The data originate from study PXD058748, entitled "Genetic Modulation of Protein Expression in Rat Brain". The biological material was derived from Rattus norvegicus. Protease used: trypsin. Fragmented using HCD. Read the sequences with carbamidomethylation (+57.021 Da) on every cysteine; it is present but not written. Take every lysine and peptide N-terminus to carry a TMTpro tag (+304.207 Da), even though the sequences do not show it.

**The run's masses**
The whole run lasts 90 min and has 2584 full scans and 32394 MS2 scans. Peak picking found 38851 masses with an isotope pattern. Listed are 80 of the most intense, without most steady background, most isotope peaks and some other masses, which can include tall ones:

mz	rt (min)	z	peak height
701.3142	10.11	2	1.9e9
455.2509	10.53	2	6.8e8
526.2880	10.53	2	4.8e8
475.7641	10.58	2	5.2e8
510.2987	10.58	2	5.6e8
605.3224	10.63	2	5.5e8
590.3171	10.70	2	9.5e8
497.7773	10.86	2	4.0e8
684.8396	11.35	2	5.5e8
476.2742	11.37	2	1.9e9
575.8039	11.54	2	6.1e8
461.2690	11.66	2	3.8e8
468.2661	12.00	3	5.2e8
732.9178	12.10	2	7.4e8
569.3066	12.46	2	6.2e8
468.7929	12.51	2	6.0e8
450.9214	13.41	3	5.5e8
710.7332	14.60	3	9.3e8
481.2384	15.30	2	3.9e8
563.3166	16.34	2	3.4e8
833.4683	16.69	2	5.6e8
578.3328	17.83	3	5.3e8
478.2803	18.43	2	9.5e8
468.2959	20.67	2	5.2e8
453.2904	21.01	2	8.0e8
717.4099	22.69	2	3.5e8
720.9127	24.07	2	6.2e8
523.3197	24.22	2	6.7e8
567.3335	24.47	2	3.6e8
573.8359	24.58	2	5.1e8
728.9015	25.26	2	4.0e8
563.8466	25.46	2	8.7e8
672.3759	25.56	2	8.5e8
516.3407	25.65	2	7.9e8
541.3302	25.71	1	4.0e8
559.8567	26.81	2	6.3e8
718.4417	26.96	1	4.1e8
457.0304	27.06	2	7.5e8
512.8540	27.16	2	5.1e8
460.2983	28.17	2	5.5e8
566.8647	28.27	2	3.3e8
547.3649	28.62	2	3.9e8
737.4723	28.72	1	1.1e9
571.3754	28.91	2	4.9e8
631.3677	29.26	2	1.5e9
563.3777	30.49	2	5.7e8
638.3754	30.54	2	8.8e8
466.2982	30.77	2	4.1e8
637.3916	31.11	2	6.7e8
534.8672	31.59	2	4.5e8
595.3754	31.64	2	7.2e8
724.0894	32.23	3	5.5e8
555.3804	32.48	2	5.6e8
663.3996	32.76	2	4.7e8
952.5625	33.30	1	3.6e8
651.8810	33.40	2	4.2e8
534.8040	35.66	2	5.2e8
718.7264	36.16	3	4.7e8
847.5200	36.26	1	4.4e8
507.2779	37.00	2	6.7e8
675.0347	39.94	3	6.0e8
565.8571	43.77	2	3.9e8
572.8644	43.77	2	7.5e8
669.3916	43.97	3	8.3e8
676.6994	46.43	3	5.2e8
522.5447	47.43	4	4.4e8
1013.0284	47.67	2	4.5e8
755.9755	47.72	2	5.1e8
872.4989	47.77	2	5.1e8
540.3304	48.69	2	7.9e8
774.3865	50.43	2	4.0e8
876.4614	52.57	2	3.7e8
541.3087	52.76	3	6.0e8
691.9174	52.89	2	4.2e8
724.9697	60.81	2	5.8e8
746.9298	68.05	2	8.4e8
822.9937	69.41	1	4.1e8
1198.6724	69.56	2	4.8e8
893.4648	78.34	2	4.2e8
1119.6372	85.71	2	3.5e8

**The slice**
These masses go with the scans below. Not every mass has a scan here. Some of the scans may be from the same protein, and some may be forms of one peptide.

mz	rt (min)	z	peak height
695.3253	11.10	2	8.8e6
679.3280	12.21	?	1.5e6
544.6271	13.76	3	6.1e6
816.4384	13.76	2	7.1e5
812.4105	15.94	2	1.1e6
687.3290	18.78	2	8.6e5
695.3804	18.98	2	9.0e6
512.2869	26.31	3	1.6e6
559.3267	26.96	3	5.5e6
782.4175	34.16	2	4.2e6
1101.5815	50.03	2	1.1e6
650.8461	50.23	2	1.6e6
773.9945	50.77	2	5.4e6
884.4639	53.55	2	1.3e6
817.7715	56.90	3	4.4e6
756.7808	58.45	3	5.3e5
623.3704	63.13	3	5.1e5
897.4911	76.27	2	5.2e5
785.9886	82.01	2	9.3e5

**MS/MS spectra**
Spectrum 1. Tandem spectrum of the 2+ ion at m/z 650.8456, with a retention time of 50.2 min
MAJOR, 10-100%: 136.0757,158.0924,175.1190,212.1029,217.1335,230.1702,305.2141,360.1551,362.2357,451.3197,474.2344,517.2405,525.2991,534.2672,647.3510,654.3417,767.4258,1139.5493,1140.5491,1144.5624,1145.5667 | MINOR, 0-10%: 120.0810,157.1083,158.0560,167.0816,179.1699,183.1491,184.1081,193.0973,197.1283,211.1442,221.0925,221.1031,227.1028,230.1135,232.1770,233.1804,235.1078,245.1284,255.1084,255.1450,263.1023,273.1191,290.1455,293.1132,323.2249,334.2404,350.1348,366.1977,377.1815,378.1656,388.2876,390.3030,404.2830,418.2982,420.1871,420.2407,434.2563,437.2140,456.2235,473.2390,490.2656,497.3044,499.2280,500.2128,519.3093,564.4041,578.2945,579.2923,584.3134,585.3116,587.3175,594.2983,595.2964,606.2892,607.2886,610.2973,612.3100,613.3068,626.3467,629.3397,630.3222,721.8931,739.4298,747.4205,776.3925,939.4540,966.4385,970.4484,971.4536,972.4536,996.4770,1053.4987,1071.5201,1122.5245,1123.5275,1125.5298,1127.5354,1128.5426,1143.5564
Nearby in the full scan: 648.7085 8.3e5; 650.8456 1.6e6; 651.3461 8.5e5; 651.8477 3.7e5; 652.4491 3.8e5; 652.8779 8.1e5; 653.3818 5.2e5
Call: GYELPFDR
Estimated confidence: high
Protein: Holocytochrome c-type synthase (Hccs, D3ZL85)
Peak labels: 175.12 [y(1)] | 290.15 [y(2)] | 437.21 [y(3)] | 534.27 [y(4)] | 647.35 [y(5)] | 776.39 [y(6)] | 939.45 [y(7)] | 362.24 [b(1)] | 525.30 [b(2)] | 654.34 [b(3)] | 767.43 [b(4)] | 157.11 [y(1)-18] | 158.09 [y(1)-17] | 273.12 [y(2)-17] | 420.19 [y(3)-17] | 517.24 [y(4)-17] | 629.34 [y(5)-18] | 630.32 [y(5)-17] | 334.24 [a(1)] | 497.30 [a(2)] | 626.35 [a(3)] | 739.43 [a(4)] | 183.15 [int LP-28] | 211.14 [int LP] | 217.13 [int PF-28] | 235.11 [int FD-28] | 245.13 [int PF] | 263.10 [int FD] | 293.11 [int YE] | 360.16 [int PFD] | 473.24 [int LPFD] | 120.08 [Imm-F] | 136.08 [Imm-Y] | 305.21 [whole tag]

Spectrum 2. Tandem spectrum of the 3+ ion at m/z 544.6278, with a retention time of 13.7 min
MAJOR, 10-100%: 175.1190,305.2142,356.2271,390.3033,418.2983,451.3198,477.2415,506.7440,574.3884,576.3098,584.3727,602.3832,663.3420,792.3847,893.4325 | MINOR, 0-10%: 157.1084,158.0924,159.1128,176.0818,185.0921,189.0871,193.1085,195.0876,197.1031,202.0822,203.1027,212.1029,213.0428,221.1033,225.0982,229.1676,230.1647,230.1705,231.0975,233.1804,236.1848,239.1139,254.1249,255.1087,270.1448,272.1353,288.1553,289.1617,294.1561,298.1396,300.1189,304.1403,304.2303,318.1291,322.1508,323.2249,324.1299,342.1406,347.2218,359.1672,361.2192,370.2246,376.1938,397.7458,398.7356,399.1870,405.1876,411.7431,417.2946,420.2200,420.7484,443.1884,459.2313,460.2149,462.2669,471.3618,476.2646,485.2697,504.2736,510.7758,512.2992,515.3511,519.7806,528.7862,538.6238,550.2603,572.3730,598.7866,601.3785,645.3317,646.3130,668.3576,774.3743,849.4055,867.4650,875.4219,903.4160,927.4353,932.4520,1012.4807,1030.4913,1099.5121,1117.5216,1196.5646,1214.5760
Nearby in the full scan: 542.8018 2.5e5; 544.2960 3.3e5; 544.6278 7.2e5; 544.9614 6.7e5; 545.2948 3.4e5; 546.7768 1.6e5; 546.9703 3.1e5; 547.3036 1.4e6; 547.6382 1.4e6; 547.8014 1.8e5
Call: LPSHTESVTSNR
Estimated confidence: high
Protein: AP2-associated protein kinase 1 (Aak1, P0C1X8)
Peak labels: 175.12 [y(1)] | 289.16 [y(2)] | 376.19 [y(3)] | 477.24 [y(4)] | 576.31 [y(5)] | 663.34 [y(6)] | 792.38 [y(7)] | 893.43 [y(8)] | 1030.49 [y(9)] | 1117.52 [y(10)] | 1214.58 [y(11)] | 418.30 [b(1)] | 515.35 [b(2)] | 602.38 [b(3)] | 370.22 [b(4)^2] | 420.75 [b(5)^2] | 485.27 [b(6)^2] | 528.79 [b(7)^2] | 157.11 [y(1)-18] | 158.09 [y(1)-17] | 272.14 [y(2)-17] | 359.17 [y(3)-17] | 459.23 [y(4)-18] | 460.21 [y(4)-17] | 645.33 [y(6)-18] | 646.31 [y(6)-17] | 774.37 [y(7)-18] | 875.42 [y(8)-18] | 1012.48 [y(9)-18] | 506.74 [y(9)-18^2] | 1099.51 [y(10)-18] | 550.26 [y(10)-18^2] | 1196.56 [y(11)-18] | 598.79 [y(11)-18^2] | 584.37 [b(3)-18] | 361.22 [b(4)-18^2] | 411.74 [b(5)-18^2] | 476.26 [b(6)-18^2] | 519.78 [b(7)-18^2] | 390.30 [a(1)] | 574.39 [a(3)] | 538.62 [p-18^3] | 185.09 [int PS] | 189.09 [int TS] | 197.10 [int SH-28] | 202.08 [int SN] | 203.10 [int TE-28] | 221.10 [int HT-18] | 225.10 [int SH] | 231.10 [int TE] | 239.11 [int HT] | 270.14 [int SVT-18] | 288.16 [int SVT] | 300.12 [int TES-18] | 304.14 [int PSH-18] | 318.13 [int TES] | 322.15 [int PSH] | 305.21 [whole tag]

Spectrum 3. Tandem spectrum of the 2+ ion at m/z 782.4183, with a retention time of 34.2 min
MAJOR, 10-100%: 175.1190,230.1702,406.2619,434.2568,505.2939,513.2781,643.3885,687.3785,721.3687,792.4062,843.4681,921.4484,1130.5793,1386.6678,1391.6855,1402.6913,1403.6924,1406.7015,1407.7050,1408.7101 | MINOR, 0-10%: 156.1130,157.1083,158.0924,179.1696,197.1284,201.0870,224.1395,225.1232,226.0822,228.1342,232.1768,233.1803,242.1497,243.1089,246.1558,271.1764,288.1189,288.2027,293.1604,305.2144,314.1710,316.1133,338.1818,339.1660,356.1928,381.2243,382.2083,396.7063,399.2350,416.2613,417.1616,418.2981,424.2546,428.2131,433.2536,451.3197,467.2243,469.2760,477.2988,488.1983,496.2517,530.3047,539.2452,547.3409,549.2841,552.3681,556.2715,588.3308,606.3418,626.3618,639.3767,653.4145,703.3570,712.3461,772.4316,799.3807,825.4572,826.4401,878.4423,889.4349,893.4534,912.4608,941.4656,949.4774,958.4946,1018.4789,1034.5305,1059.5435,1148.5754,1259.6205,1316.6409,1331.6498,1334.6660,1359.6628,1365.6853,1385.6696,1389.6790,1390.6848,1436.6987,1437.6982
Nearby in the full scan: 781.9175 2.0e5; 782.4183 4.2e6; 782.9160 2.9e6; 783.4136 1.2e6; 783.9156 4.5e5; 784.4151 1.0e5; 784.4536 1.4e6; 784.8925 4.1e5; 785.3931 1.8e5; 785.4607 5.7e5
Call: EATDAELNQLR
Estimated confidence: high
Protein: Golgin A3 (Golga3, D3ZLD5)
Peak labels: 175.12 [y(1)] | 288.20 [y(2)] | 416.26 [y(3)] | 530.30 [y(4)] | 643.39 [y(5)] | 772.43 [y(6)] | 843.47 [y(7)] | 958.49 [y(8)] | 1059.54 [y(9)] | 1130.58 [y(10)] | 434.26 [b(1)] | 505.29 [b(2)] | 606.34 [b(3)] | 721.37 [b(4)] | 792.41 [b(5)] | 921.45 [b(6)] | 1034.53 [b(7)] | 1148.58 [b(8)] | 157.11 [y(1)-18] | 158.09 [y(1)-17] | 271.18 [y(2)-17] | 399.24 [y(3)-17] | 513.28 [y(4)-17] | 626.36 [y(5)-17] | 825.46 [y(7)-18] | 826.44 [y(7)-17] | 941.47 [y(8)-17] | 588.33 [b(3)-18] | 703.36 [b(4)-18] | 406.26 [a(1)] | 477.30 [a(2)] | 893.45 [a(6)] | 201.09 [int AE] | 228.13 [int LN] | 242.15 [int QL] | 243.11 [int NQ] | 288.12 [int ATD] | 314.17 [int AEL] | 316.11 [int DAE] | 356.19 [int LNQ] | 417.16 [int TDAE] | 428.21 [int AELN] | 469.28 [int LNQL] | 305.21 [whole tag]
Likely also present: EDYSITTK/2 at m/z 782.94, with 451.32 [y(1)] | 549.28 [b(2)] | 552.37 [y(2)] | 653.41 [y(3)] | 712.35 [b(3)] | 799.38 [b(4)] | 912.46 [b(5)]

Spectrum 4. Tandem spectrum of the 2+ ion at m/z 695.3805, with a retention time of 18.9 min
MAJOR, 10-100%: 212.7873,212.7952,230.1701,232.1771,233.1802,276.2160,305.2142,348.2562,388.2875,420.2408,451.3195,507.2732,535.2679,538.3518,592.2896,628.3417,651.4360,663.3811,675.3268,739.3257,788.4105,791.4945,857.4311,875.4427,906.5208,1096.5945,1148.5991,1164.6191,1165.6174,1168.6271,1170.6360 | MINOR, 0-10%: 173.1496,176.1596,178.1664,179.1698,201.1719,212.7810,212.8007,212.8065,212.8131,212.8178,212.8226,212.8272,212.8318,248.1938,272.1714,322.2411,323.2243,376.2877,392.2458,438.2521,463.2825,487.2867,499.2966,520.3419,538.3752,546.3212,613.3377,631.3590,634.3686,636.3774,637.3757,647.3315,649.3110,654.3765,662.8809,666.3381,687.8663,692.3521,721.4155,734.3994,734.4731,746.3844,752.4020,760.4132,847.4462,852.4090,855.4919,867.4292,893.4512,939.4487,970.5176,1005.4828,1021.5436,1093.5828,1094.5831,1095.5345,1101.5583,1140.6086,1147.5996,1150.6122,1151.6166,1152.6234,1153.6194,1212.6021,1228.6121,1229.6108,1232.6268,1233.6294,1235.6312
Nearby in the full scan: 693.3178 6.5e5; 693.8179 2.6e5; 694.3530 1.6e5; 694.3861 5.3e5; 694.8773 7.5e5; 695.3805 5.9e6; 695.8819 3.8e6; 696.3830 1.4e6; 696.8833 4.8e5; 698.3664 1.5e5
Call: DDGM(+15.99)LSK
Estimated confidence: high
Protein: Complement C3 (C3, P01026)
Peak labels: 451.32 [y(1)] | 538.35 [y(2)] | 651.44 [y(3)] | 855.49 [y(5)] | 970.52 [y(6)] | 420.24 [b(1)] | 535.27 [b(2)] | 592.29 [b(3)] | 739.33 [b(4)] | 852.41 [b(5)] | 939.45 [b(6)] | 520.34 [y(2)-18] | 734.47 [y(4)-64] | 791.49 [y(5)-64] | 906.52 [y(6)-64] | 675.33 [b(4)-64] | 788.41 [b(5)-64] | 875.44 [b(6)-64] | 392.25 [a(1)] | 507.27 [a(2)] | 663.38 [p-64^2] | 305.21 [whole tag]

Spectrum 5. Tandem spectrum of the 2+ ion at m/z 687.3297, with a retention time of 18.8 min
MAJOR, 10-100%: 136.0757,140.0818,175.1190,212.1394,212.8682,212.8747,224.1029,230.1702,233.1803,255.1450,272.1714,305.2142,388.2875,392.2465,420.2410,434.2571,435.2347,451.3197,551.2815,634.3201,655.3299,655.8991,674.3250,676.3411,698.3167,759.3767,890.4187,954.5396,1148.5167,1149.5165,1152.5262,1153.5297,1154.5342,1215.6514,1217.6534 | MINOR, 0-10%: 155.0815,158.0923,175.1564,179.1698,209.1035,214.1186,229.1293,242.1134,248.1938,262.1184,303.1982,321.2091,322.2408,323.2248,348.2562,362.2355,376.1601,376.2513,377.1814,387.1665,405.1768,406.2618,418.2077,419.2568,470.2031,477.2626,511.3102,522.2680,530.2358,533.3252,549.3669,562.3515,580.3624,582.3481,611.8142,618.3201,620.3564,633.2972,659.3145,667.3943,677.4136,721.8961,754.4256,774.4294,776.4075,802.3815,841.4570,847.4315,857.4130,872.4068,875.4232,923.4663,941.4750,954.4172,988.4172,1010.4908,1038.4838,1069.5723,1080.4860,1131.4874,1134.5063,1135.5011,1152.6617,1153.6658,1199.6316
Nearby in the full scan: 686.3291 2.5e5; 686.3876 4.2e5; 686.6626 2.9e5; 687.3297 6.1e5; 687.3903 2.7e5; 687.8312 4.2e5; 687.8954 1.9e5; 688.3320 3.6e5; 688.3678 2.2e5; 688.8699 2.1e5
Call: DMM(+15.99)PGSYPR
Estimated confidence: high
Protein: NADH dehydrogenase [ubiquinone] 1 beta subcomplex subunit 8, mitochondrial (Ndufb8, B2RYS8)
Peak labels: 175.12 [y(1)] | 272.17 [y(2)] | 435.23 [y(3)] | 522.27 [y(4)] | 676.34 [y(6)] | 954.42 [y(8)] | 420.24 [b(1)] | 551.28 [b(2)] | 698.32 [b(3)] | 158.09 [y(1)-17] | 255.15 [y(2)-17] | 418.21 [y(3)-17] | 659.31 [y(6)-17] | 759.38 [y(7)-64] | 890.42 [y(8)-64] | 634.32 [b(3)-64] | 875.42 [b(6)-64] | 1038.48 [b(7)-64] | 392.25 [a(1)] | 655.33 [p-64^2] | 224.10 [int PGS-18] | 242.11 [int PGS] | 405.18 [int PGSY] | 136.08 [Imm-Y] | 305.21 [whole tag]

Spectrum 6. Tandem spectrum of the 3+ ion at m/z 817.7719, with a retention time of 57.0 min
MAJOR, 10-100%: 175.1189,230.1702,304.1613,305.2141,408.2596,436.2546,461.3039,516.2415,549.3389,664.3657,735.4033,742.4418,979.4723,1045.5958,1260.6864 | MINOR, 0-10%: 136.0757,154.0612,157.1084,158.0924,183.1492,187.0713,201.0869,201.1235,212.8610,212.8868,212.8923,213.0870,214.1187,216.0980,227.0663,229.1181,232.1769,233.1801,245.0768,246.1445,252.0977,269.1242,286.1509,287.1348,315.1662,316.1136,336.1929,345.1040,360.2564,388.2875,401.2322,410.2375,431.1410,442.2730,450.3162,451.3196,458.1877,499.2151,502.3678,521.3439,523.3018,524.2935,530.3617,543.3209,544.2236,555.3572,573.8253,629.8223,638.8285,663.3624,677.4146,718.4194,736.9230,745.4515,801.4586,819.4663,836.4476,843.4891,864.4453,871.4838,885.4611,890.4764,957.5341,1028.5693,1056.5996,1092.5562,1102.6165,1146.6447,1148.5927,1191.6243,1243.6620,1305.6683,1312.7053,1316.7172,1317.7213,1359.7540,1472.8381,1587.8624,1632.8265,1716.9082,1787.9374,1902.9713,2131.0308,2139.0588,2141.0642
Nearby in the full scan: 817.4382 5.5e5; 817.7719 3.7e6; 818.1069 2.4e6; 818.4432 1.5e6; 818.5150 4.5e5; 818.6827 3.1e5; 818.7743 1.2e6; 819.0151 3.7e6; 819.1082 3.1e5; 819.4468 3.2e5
Call: MLDAEDIVNTPKPDER
Estimated confidence: high
Protein: Actinin alpha 2 (Actn2, A0A8I6ARF4)
Peak labels: 175.12 [y(1)] | 304.16 [y(2)] | 516.24 [y(4)] | 1045.60 [y(6)] | 523.30 [y(6)^2] | 1146.64 [y(7)] | 573.83 [y(7)^2] | 1260.69 [y(8)] | 1359.75 [y(9)] | 1472.84 [y(10)] | 736.92 [y(10)^2] | 1587.86 [y(11)] | 1716.91 [y(12)] | 1787.94 [y(13)] | 1902.97 [y(14)] | 436.25 [b(1)] | 549.34 [b(2)] | 664.37 [b(3)] | 735.40 [b(4)] | 864.45 [b(5)] | 979.47 [b(6)] | 1092.56 [b(7)] | 1191.62 [b(8)] | 1305.67 [b(9)] | 157.11 [y(1)-18] | 158.09 [y(1)-17] | 286.15 [y(2)-18] | 287.13 [y(2)-17] | 499.22 [y(4)-17] | 1028.57 [y(6)-17] | 1243.66 [y(8)-17] | 408.26 [a(1)] | 521.34 [a(2)] | 836.45 [a(5)] | 187.07 [int DA] | 201.09 [int AE] | 201.12 [int LD-28] | 213.09 [int PD] | 214.12 [int VN] | 216.10 [int NT] | 227.07 [int ED-18] | 229.12 [int LD] | 245.08 [int ED] | 315.17 [int VNT] | 316.11 [int DAE] | 431.14 [int DAED] | 502.37 [int PK-28] | 530.36 [int PK] | 742.44 [int PKPD] | 745.45 [int NTPK] | 871.48 [int PKPDE] | 305.21 [whole tag]

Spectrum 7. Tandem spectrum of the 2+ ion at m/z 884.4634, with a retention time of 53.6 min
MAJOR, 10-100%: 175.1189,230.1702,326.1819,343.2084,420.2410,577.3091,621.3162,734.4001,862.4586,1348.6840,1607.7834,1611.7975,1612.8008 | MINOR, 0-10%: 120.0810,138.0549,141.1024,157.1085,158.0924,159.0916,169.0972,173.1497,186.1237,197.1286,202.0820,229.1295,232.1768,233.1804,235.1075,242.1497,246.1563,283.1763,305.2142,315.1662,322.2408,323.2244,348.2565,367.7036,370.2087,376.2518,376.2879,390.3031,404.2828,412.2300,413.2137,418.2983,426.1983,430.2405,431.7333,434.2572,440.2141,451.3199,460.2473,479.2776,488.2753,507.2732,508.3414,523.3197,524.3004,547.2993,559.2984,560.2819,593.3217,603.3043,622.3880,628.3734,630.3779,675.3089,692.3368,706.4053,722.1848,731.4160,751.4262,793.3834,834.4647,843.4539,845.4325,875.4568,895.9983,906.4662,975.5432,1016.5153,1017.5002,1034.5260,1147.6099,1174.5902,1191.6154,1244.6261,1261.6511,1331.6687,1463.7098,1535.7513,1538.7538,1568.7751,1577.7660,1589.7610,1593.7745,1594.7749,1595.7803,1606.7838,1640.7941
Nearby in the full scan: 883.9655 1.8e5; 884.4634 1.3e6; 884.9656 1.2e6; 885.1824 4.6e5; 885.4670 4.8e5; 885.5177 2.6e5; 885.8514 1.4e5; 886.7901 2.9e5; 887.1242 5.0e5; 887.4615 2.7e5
Call: DSNLQLTDFSPAR
Estimated confidence: high
Protein: Actin maturation protease (Actmap, A0A0G2JWN4)
Peak labels: 175.12 [y(1)] | 246.16 [y(2)] | 343.21 [y(3)] | 430.24 [y(4)] | 577.31 [y(5)] | 692.34 [y(6)] | 793.38 [y(7)] | 906.47 [y(8)] | 1034.53 [y(9)] | 1147.61 [y(10)] | 1261.65 [y(11)] | 1348.68 [y(12)] | 420.24 [b(1)] | 507.27 [b(2)] | 621.32 [b(3)] | 734.40 [b(4)] | 862.46 [b(5)] | 975.54 [b(6)] | 1191.62 [b(8)] | 157.11 [y(1)-18] | 158.09 [y(1)-17] | 229.13 [y(2)-17] | 326.18 [y(3)-17] | 412.23 [y(4)-18] | 413.21 [y(4)-17] | 559.30 [y(5)-18] | 560.28 [y(5)-17] | 675.31 [y(6)-17] | 1016.52 [y(9)-18] | 1017.50 [y(9)-17] | 1244.63 [y(11)-17] | 1331.67 [y(12)-17] | 603.30 [b(3)-18] | 845.43 [b(5)-17] | 1174.59 [b(8)-17] | 479.28 [a(2)] | 593.32 [a(3)] | 706.41 [a(4)] | 834.46 [a(5)] | 875.46 [p-18^2] | 141.10 [int PA-28] | 169.10 [int PA] | 202.08 [int SN] | 235.11 [int FS] | 242.15 [int LQ] | 315.17 [int SNL] | 120.08 [Imm-F] | 305.21 [whole tag]

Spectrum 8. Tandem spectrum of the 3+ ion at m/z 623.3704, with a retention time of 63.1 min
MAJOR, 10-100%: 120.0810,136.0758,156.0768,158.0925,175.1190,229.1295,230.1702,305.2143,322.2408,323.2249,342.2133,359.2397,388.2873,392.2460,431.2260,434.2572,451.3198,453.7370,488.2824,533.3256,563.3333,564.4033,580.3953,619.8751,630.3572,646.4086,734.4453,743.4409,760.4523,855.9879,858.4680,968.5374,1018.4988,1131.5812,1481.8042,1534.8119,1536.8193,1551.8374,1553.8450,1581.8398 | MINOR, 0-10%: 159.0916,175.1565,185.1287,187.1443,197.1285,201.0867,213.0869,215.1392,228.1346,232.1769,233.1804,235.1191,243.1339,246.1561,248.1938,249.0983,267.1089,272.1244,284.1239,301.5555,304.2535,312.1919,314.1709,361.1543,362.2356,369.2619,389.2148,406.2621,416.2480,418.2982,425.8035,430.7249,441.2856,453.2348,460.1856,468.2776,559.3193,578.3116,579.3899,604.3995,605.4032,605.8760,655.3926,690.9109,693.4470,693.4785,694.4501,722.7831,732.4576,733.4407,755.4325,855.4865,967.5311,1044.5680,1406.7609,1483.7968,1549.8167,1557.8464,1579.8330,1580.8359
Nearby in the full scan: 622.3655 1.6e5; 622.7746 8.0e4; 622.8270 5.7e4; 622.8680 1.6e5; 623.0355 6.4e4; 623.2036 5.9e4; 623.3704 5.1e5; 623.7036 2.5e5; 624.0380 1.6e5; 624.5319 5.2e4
Call: KICDIAAELAR
Estimated confidence: high
Protein: Importin 5 (Ipo5, A0ABK0LAL4)
Peak labels: 175.12 [y(1)] | 246.16 [y(2)] | 359.24 [y(3)] | 488.28 [y(4)] | 559.32 [y(5)] | 630.36 [y(6)] | 743.44 [y(7)] | 858.47 [y(8)] | 1018.50 [y(9)] | 1131.58 [y(10)] | 369.26 [b(1)^2] | 425.80 [b(2)^2] | 563.33 [b(4)^2] | 619.88 [b(5)^2] | 655.39 [b(6)^2] | 690.91 [b(7)^2] | 755.43 [b(8)^2] | 158.09 [y(1)-17] | 229.13 [y(2)-17] | 342.21 [y(3)-17] | 272.12 [int AAE] | 314.17 [int AEL] | 460.19 [int CDIA] | 305.21 [whole tag]

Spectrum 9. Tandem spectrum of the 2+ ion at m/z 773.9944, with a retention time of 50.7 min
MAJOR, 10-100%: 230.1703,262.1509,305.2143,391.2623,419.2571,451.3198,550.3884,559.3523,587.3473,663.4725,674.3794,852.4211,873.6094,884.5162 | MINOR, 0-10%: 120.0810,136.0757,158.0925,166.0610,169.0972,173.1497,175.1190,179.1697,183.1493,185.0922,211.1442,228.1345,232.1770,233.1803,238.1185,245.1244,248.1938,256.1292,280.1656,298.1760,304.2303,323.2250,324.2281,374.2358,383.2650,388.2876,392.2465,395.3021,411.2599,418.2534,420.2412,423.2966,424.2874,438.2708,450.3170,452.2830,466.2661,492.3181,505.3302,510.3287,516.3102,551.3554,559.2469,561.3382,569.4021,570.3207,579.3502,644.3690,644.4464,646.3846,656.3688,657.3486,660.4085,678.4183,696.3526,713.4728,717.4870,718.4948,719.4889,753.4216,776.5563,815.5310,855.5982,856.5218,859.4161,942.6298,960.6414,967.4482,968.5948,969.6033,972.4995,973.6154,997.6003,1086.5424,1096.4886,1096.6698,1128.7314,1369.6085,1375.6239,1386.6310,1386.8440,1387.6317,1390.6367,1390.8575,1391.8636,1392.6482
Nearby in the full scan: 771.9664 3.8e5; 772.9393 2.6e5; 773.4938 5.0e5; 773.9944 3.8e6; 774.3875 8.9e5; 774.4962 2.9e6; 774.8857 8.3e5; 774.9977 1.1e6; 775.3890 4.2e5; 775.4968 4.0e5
Call: NPASPLIVK
Estimated confidence: high
Protein: GPRIN family member 3 (Gprin3, A0ABK0LZG4)
Peak labels: 451.32 [y(1)] | 550.39 [y(2)] | 663.47 [y(3)] | 776.56 [y(4)] | 873.61 [y(5)] | 960.64 [y(6)] | 1128.73 [y(8)] | 419.26 [b(1)] | 516.31 [b(2)] | 587.35 [b(3)] | 674.38 [b(4)] | 884.52 [b(6)] | 997.60 [b(7)] | 1096.67 [b(8)] | 942.63 [y(6)-18] | 570.32 [b(3)-17] | 656.37 [b(4)-18] | 657.35 [b(4)-17] | 753.42 [b(5)-18] | 391.26 [a(1)] | 559.35 [a(3)] | 646.38 [a(4)] | 856.52 [a(6)] | 969.60 [a(7)] | 169.10 [int PA] | 183.15 [int PL-28] | 185.09 [int SP] | 211.14 [int PL] | 238.12 [int PAS-18] | 256.13 [int PAS] | 280.17 [int SPL-18] | 298.18 [int SPL] | 324.23 [int PLI] | 411.26 [int SPLI] | 423.30 [int PLIV] | 466.27 [int PASPL] | 579.35 [int PASPLI] | 305.21 [whole tag]
Likely also present: FEDYLNAESR/2 at m/z 774.39, with 175.12 [y(1)] | 262.15 [y(2)] | 696.35 [b(3)] | 852.42 [y(7)] | 859.42 [b(4)] | 967.45 [y(8)] | 972.50 [b(5)] | 1086.54 [b(6)] | 1096.49 [y(9)]

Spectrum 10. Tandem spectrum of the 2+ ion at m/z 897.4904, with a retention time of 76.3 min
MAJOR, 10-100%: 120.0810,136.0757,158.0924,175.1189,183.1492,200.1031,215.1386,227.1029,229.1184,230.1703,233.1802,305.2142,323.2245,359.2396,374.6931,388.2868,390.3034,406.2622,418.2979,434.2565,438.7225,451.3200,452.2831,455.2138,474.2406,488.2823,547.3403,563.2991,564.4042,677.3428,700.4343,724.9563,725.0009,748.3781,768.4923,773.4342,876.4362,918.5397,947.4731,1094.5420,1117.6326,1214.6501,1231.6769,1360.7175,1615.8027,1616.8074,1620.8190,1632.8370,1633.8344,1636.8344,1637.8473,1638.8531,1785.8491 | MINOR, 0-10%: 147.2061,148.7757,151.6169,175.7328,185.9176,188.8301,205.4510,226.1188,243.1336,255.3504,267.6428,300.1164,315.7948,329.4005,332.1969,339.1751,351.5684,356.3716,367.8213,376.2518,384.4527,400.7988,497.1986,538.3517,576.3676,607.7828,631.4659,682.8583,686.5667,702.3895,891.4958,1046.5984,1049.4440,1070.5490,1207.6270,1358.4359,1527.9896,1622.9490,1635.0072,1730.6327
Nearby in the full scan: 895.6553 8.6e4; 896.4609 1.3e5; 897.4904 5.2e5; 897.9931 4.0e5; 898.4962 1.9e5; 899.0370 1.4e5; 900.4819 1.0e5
Call: EENAQAFLVELAR
Estimated confidence: high
Protein: PNMA family member 3 (Pnma3, D3Z8Y9)
Peak labels: 175.12 [y(1)] | 359.24 [y(3)] | 488.28 [y(4)] | 700.43 [y(6)] | 918.54 [y(8)] | 1046.60 [y(9)] | 1117.63 [y(10)] | 1231.68 [y(11)] | 1360.72 [y(12)] | 434.26 [b(1)] | 563.30 [b(2)] | 677.34 [b(3)] | 748.38 [b(4)] | 876.44 [b(5)] | 947.47 [b(6)] | 1094.54 [b(7)] | 1207.63 [b(8)] | 158.09 [y(1)-17] | 1214.65 [y(11)-17] | 406.26 [a(1)] | 332.20 [int AFL] | 120.08 [Imm-F] | 305.21 [whole tag]

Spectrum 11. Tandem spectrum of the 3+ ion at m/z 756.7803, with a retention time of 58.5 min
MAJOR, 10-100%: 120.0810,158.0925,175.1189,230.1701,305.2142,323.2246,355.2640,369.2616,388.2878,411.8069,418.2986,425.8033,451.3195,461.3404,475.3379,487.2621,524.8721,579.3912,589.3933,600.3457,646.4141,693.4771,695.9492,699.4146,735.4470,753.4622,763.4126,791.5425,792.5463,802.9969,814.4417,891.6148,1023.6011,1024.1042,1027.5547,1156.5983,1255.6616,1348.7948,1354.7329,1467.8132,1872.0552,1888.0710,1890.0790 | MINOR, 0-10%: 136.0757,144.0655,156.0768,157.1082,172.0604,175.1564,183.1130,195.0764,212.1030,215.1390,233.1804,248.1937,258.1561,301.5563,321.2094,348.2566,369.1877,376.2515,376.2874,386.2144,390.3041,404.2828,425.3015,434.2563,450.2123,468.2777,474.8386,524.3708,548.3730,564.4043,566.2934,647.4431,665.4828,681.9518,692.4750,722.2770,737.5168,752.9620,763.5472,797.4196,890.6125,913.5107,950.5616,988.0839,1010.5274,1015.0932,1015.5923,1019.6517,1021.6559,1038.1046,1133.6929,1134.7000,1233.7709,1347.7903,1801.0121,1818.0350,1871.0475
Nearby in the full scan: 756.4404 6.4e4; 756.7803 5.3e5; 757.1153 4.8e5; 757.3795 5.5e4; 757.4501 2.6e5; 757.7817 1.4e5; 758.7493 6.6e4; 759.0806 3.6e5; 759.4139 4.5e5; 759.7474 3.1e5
Call: KLVVENVDVLTQM(+15.99)R
Estimated confidence: high
Protein: Nck-associated protein 1 (Nckap1, P55161)
Peak labels: 175.12 [y(1)] | 450.21 [y(3)] | 763.41 [y(6)] | 737.52 [b(1)] | 369.26 [b(1)^2] | 425.80 [b(2)^2] | 475.34 [b(3)^2] | 524.87 [b(4)^2] | 589.39 [b(5)^2] | 646.41 [b(6)^2] | 695.95 [b(7)^2] | 753.46 [b(8)^2] | 803.00 [b(9)^2] | 157.11 [y(1)-18] | 158.09 [y(1)-17] | 258.16 [y(2)-64] | 386.21 [y(3)-64] | 487.26 [y(4)-64] | 600.35 [y(5)-64] | 699.41 [y(6)-64] | 814.44 [y(7)-64] | 913.51 [y(8)-64] | 1027.55 [y(9)-64] | 1156.60 [y(10)-64] | 1255.66 [y(11)-64] | 1354.73 [y(12)-64] | 1467.81 [y(13)-64] | 735.45 [p-64^3] | 305.21 [whole tag]

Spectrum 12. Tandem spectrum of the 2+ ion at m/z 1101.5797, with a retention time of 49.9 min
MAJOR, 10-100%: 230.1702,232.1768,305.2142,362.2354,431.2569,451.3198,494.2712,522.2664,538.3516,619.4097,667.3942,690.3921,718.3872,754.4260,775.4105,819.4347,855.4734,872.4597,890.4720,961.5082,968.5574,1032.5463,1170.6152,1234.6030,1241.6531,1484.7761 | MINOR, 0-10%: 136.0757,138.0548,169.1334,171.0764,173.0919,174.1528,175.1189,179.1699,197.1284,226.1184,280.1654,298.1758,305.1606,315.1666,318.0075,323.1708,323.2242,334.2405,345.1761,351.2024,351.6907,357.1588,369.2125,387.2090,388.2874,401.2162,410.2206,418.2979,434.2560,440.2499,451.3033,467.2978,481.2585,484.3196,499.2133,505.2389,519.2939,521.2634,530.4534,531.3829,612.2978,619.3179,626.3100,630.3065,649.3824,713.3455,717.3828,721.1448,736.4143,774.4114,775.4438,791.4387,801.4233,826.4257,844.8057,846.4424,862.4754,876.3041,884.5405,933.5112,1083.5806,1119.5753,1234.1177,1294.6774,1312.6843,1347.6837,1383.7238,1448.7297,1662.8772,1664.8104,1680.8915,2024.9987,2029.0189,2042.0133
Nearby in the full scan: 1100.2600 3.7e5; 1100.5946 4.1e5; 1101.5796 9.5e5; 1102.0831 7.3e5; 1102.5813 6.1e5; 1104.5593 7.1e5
Call: GCPVTAAASDLTSESK
Estimated confidence: high
Protein: Holocytochrome c-type synthase (Hccs, D3ZL85)
Peak labels: 451.32 [y(1)] | 538.35 [y(2)] | 667.39 [y(3)] | 754.43 [y(4)] | 855.47 [y(5)] | 968.56 [y(6)] | 1083.58 [y(7)] | 1170.62 [y(8)] | 1241.65 [y(9)] | 1312.68 [y(10)] | 1383.72 [y(11)] | 1484.78 [y(12)] | 1680.89 [y(14)] | 362.24 [b(1)] | 522.27 [b(2)] | 619.32 [b(3)] | 718.39 [b(4)] | 819.43 [b(5)] | 890.47 [b(6)] | 961.51 [b(7)] | 1032.55 [b(8)] | 1119.58 [b(9)] | 1234.60 [b(10)] | 1347.68 [b(11)] | 1448.73 [b(12)] | 1664.81 [b(14)] | 649.38 [y(3)-18] | 736.41 [y(4)-18] | 1294.68 [y(10)-18] | 1662.88 [y(14)-18] | 801.42 [b(5)-18] | 872.46 [b(6)-18] | 334.24 [a(1)] | 494.27 [a(2)] | 690.39 [a(4)] | 791.44 [a(5)] | 862.48 [a(6)] | 933.51 [a(7)] | 169.13 [int PV-28] | 173.09 [int TA] | 197.13 [int PV] | 280.17 [int PVT-18] | 298.18 [int PVT] | 315.17 [int TAAA] | 357.16 [int CPV] | 369.21 [int PVTA] | 440.25 [int PVTAA] | 305.21 [whole tag]

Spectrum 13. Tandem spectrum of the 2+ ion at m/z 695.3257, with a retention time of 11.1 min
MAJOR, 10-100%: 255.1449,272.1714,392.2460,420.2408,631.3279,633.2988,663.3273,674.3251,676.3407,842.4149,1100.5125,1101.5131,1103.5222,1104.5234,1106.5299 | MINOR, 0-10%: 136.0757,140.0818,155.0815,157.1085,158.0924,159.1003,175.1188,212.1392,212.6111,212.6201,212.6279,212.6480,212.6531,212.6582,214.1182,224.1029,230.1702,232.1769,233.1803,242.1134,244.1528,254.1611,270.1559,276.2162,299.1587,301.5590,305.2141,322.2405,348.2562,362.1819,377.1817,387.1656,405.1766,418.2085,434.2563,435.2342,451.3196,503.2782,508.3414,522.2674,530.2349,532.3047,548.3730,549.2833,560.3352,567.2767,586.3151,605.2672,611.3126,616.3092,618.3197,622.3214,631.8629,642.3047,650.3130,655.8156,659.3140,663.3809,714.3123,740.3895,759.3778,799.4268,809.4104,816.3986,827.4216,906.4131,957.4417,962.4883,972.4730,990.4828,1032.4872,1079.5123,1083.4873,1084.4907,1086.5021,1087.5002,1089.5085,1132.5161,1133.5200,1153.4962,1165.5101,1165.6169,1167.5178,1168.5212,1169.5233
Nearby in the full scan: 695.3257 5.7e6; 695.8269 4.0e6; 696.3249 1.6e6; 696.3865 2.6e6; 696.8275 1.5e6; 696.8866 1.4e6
Relative to scan 5, this peptide measures about 15.99 Da heavier. Shared peaks include that scan's b(1), y(1), y(2), y(3), y(4) and y(6). Moved by the same mass: that scan's b(2) to 567.28, b(3) to 714.31.
Call: DM(+15.99)M(+15.99)PGSYPR
Estimated confidence: high
Protein: NADH dehydrogenase [ubiquinone] 1 beta subcomplex subunit 8, mitochondrial (Ndufb8, B2RYS8)
Peak labels: 175.12 [y(1)] | 272.17 [y(2)] | 435.23 [y(3)] | 522.27 [y(4)] | 676.34 [y(6)] | 420.24 [b(1)] | 567.28 [b(2)] | 714.31 [b(3)] | 157.11 [y(1)-18] | 158.09 [y(1)-17] | 254.16 [y(2)-18] | 255.14 [y(2)-17] | 418.21 [y(3)-17] | 659.31 [y(6)-17] | 759.38 [y(7)-64] | 906.41 [y(8)-64] | 503.28 [b(2)-64] | 650.31 [b(3)-64] | 392.25 [a(1)] | 663.33 [p-64^2] | 136.08 [Imm-Y] | 305.21 [whole tag]

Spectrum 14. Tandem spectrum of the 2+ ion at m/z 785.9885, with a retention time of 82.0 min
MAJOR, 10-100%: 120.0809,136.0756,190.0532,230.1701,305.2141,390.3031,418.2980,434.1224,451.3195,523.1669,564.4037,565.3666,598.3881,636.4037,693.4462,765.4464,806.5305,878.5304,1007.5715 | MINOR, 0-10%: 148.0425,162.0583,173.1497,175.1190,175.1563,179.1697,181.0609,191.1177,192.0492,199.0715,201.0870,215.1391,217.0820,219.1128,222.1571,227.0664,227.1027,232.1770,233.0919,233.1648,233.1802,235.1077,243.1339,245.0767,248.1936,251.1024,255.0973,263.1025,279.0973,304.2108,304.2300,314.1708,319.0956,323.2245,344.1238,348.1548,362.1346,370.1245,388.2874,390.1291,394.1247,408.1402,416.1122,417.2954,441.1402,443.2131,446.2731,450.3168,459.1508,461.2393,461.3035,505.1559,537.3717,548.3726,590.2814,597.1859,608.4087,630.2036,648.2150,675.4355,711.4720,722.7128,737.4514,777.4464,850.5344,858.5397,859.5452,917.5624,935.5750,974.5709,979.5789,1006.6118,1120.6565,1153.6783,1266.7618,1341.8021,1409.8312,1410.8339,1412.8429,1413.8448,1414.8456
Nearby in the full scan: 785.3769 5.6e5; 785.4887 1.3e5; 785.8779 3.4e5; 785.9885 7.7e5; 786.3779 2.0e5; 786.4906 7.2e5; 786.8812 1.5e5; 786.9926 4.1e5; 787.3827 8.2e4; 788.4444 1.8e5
Call: LFAELEIK
Estimated confidence: high
Protein: DnaJ homolog subfamily C member 8 (Dnajc8, Q642C0)
Peak labels: 451.32 [y(1)] | 564.40 [y(2)] | 693.45 [y(3)] | 806.53 [y(4)] | 935.58 [y(5)] | 1006.61 [y(6)] | 1153.68 [y(7)] | 418.30 [b(1)] | 565.37 [b(2)] | 636.40 [b(3)] | 765.45 [b(4)] | 878.53 [b(5)] | 1007.57 [b(6)] | 1120.66 [b(7)] | 675.44 [y(3)-18] | 917.56 [y(5)-18] | 390.30 [a(1)] | 537.37 [a(2)] | 608.41 [a(3)] | 737.45 [a(4)] | 850.53 [a(5)] | 979.58 [a(6)] | 191.12 [int FA-28] | 201.09 [int AE] | 215.14 [int EL-28] | 219.11 [int FA] | 243.13 [int EL] | 314.17 [int AEL] | 348.15 [int FAE] | 443.21 [int AELE] | 461.24 [int FAEL] | 120.08 [Imm-F] | 305.21 [whole tag]

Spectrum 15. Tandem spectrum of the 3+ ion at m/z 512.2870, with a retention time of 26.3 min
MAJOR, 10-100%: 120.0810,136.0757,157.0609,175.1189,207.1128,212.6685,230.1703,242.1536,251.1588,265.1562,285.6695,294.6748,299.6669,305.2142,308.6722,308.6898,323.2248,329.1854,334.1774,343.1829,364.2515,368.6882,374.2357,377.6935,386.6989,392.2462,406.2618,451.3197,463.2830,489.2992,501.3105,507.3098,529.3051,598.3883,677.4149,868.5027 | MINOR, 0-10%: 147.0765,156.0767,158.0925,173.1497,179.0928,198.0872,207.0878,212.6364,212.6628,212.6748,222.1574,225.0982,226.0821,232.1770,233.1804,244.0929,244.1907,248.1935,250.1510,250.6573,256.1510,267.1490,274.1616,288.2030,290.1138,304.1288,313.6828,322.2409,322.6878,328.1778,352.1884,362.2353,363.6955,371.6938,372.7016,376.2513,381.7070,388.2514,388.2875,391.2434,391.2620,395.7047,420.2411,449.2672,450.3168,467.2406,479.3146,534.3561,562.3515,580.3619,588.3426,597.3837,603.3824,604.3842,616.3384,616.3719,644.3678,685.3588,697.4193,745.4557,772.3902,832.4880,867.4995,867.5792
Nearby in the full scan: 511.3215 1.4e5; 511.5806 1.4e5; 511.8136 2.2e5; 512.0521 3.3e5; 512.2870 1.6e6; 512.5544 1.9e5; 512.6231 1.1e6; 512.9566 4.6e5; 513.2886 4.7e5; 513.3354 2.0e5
Call: SHSSSFFK
Estimated confidence: high
Protein: D-dopachrome decarboxylase (Ddt, P80254)
Peak labels: 451.32 [y(1)] | 598.39 [y(2)] | 745.46 [y(3)] | 832.49 [y(4)] | 392.25 [b(1)] | 529.31 [b(2)] | 265.16 [b(2)^2] | 616.34 [b(3)] | 308.67 [b(3)^2] | 352.19 [b(4)^2] | 395.70 [b(5)^2] | 256.15 [b(2)-18^2] | 299.67 [b(3)-18^2] | 685.36 [b(4)-18] | 343.18 [b(4)-18^2] | 772.39 [b(5)-18] | 386.70 [b(5)-18^2] | 364.25 [a(1)] | 501.31 [a(2)] | 588.34 [a(3)] | 207.09 [int HS-18] | 225.10 [int HS] | 120.08 [Imm-F] | 305.21 [whole tag]

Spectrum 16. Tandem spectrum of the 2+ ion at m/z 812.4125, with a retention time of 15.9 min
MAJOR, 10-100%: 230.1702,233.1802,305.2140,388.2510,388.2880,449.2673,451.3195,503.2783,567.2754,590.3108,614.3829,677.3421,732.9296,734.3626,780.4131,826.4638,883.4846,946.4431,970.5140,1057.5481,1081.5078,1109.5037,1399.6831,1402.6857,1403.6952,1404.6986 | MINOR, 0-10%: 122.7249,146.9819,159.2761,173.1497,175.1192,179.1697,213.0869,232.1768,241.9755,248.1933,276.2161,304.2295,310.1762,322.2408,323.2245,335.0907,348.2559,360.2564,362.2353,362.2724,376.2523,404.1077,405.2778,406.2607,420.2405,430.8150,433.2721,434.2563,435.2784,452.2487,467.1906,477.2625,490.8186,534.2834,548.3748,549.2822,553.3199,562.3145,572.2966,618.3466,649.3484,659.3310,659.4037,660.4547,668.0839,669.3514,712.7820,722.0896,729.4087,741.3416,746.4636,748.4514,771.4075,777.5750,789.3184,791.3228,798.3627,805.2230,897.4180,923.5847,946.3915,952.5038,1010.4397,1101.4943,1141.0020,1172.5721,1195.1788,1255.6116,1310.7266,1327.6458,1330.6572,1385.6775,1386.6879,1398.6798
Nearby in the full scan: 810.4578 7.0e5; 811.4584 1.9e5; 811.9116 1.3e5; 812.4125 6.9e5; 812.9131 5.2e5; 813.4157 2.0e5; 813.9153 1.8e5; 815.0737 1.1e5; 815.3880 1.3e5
Call: M(+15.99)DSSGPDYK
Estimated confidence: high
Protein: Membrane-associated guanylate kinase, WW and PDZ domain-containing protein 2 (Magi2, O88382)
Peak labels: 451.32 [y(1)] | 614.38 [y(2)] | 729.41 [y(3)] | 826.46 [y(4)] | 883.48 [y(5)] | 970.51 [y(6)] | 1057.55 [y(7)] | 1172.57 [y(8)] | 452.25 [b(1)] | 567.28 [b(2)] | 741.34 [b(4)] | 798.36 [b(5)] | 1010.44 [b(7)] | 952.50 [y(6)-18] | 503.28 [b(2)-64] | 590.31 [b(3)-64] | 677.34 [b(4)-64] | 734.36 [b(5)-64] | 946.44 [b(7)-64] | 1109.50 [b(8)-64] | 780.41 [p-64^2] | 305.21 [whole tag]

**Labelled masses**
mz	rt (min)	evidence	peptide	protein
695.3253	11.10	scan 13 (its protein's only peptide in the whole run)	DM(+15.99)M(+15.99)PGSYPR	Ndufb8 (rests on one peptide)
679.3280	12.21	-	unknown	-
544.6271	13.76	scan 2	LPSHTESVTSNR	Aak1
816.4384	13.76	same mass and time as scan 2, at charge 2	LPSHTESVTSNR	Aak1
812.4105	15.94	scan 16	M(+15.99)DSSGPDYK	Magi2
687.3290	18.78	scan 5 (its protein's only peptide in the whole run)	DMM(+15.99)PGSYPR	Ndufb8 (rests on one peptide)
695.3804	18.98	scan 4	DDGM(+15.99)LSK	C3
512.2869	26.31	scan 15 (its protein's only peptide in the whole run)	SHSSSFFK	Ddt (rests on one peptide)
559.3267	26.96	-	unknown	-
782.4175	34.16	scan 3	EATDAELNQLR	Golga3
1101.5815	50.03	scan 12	GCPVTAAASDLTSESK	Hccs
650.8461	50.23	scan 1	GYELPFDR	Hccs
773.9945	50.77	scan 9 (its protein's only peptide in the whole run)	NPASPLIVK	Gprin3 (rests on one peptide)
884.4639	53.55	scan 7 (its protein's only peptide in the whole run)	DSNLQLTDFSPAR	Actmap (rests on one peptide)
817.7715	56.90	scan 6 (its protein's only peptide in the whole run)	MLDAEDIVNTPKPDER	Actn2 (rests on one peptide)
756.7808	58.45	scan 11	KLVVENVDVLTQM(+15.99)R	Nckap1
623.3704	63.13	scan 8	KICDIAAELAR	Ipo5
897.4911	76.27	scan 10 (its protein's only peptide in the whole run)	EENAQAFLVELAR	Pnma3 (rests on one peptide)
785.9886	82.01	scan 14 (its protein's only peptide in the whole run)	LFAELEIK	Dnajc8 (rests on one peptide)

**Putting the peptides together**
- Scans 1 and 12: 2 peptides of Holocytochrome c-type synthase (Hccs, D3ZL85). These scans cover residues 40-55 and 209-216 of its 274 residues.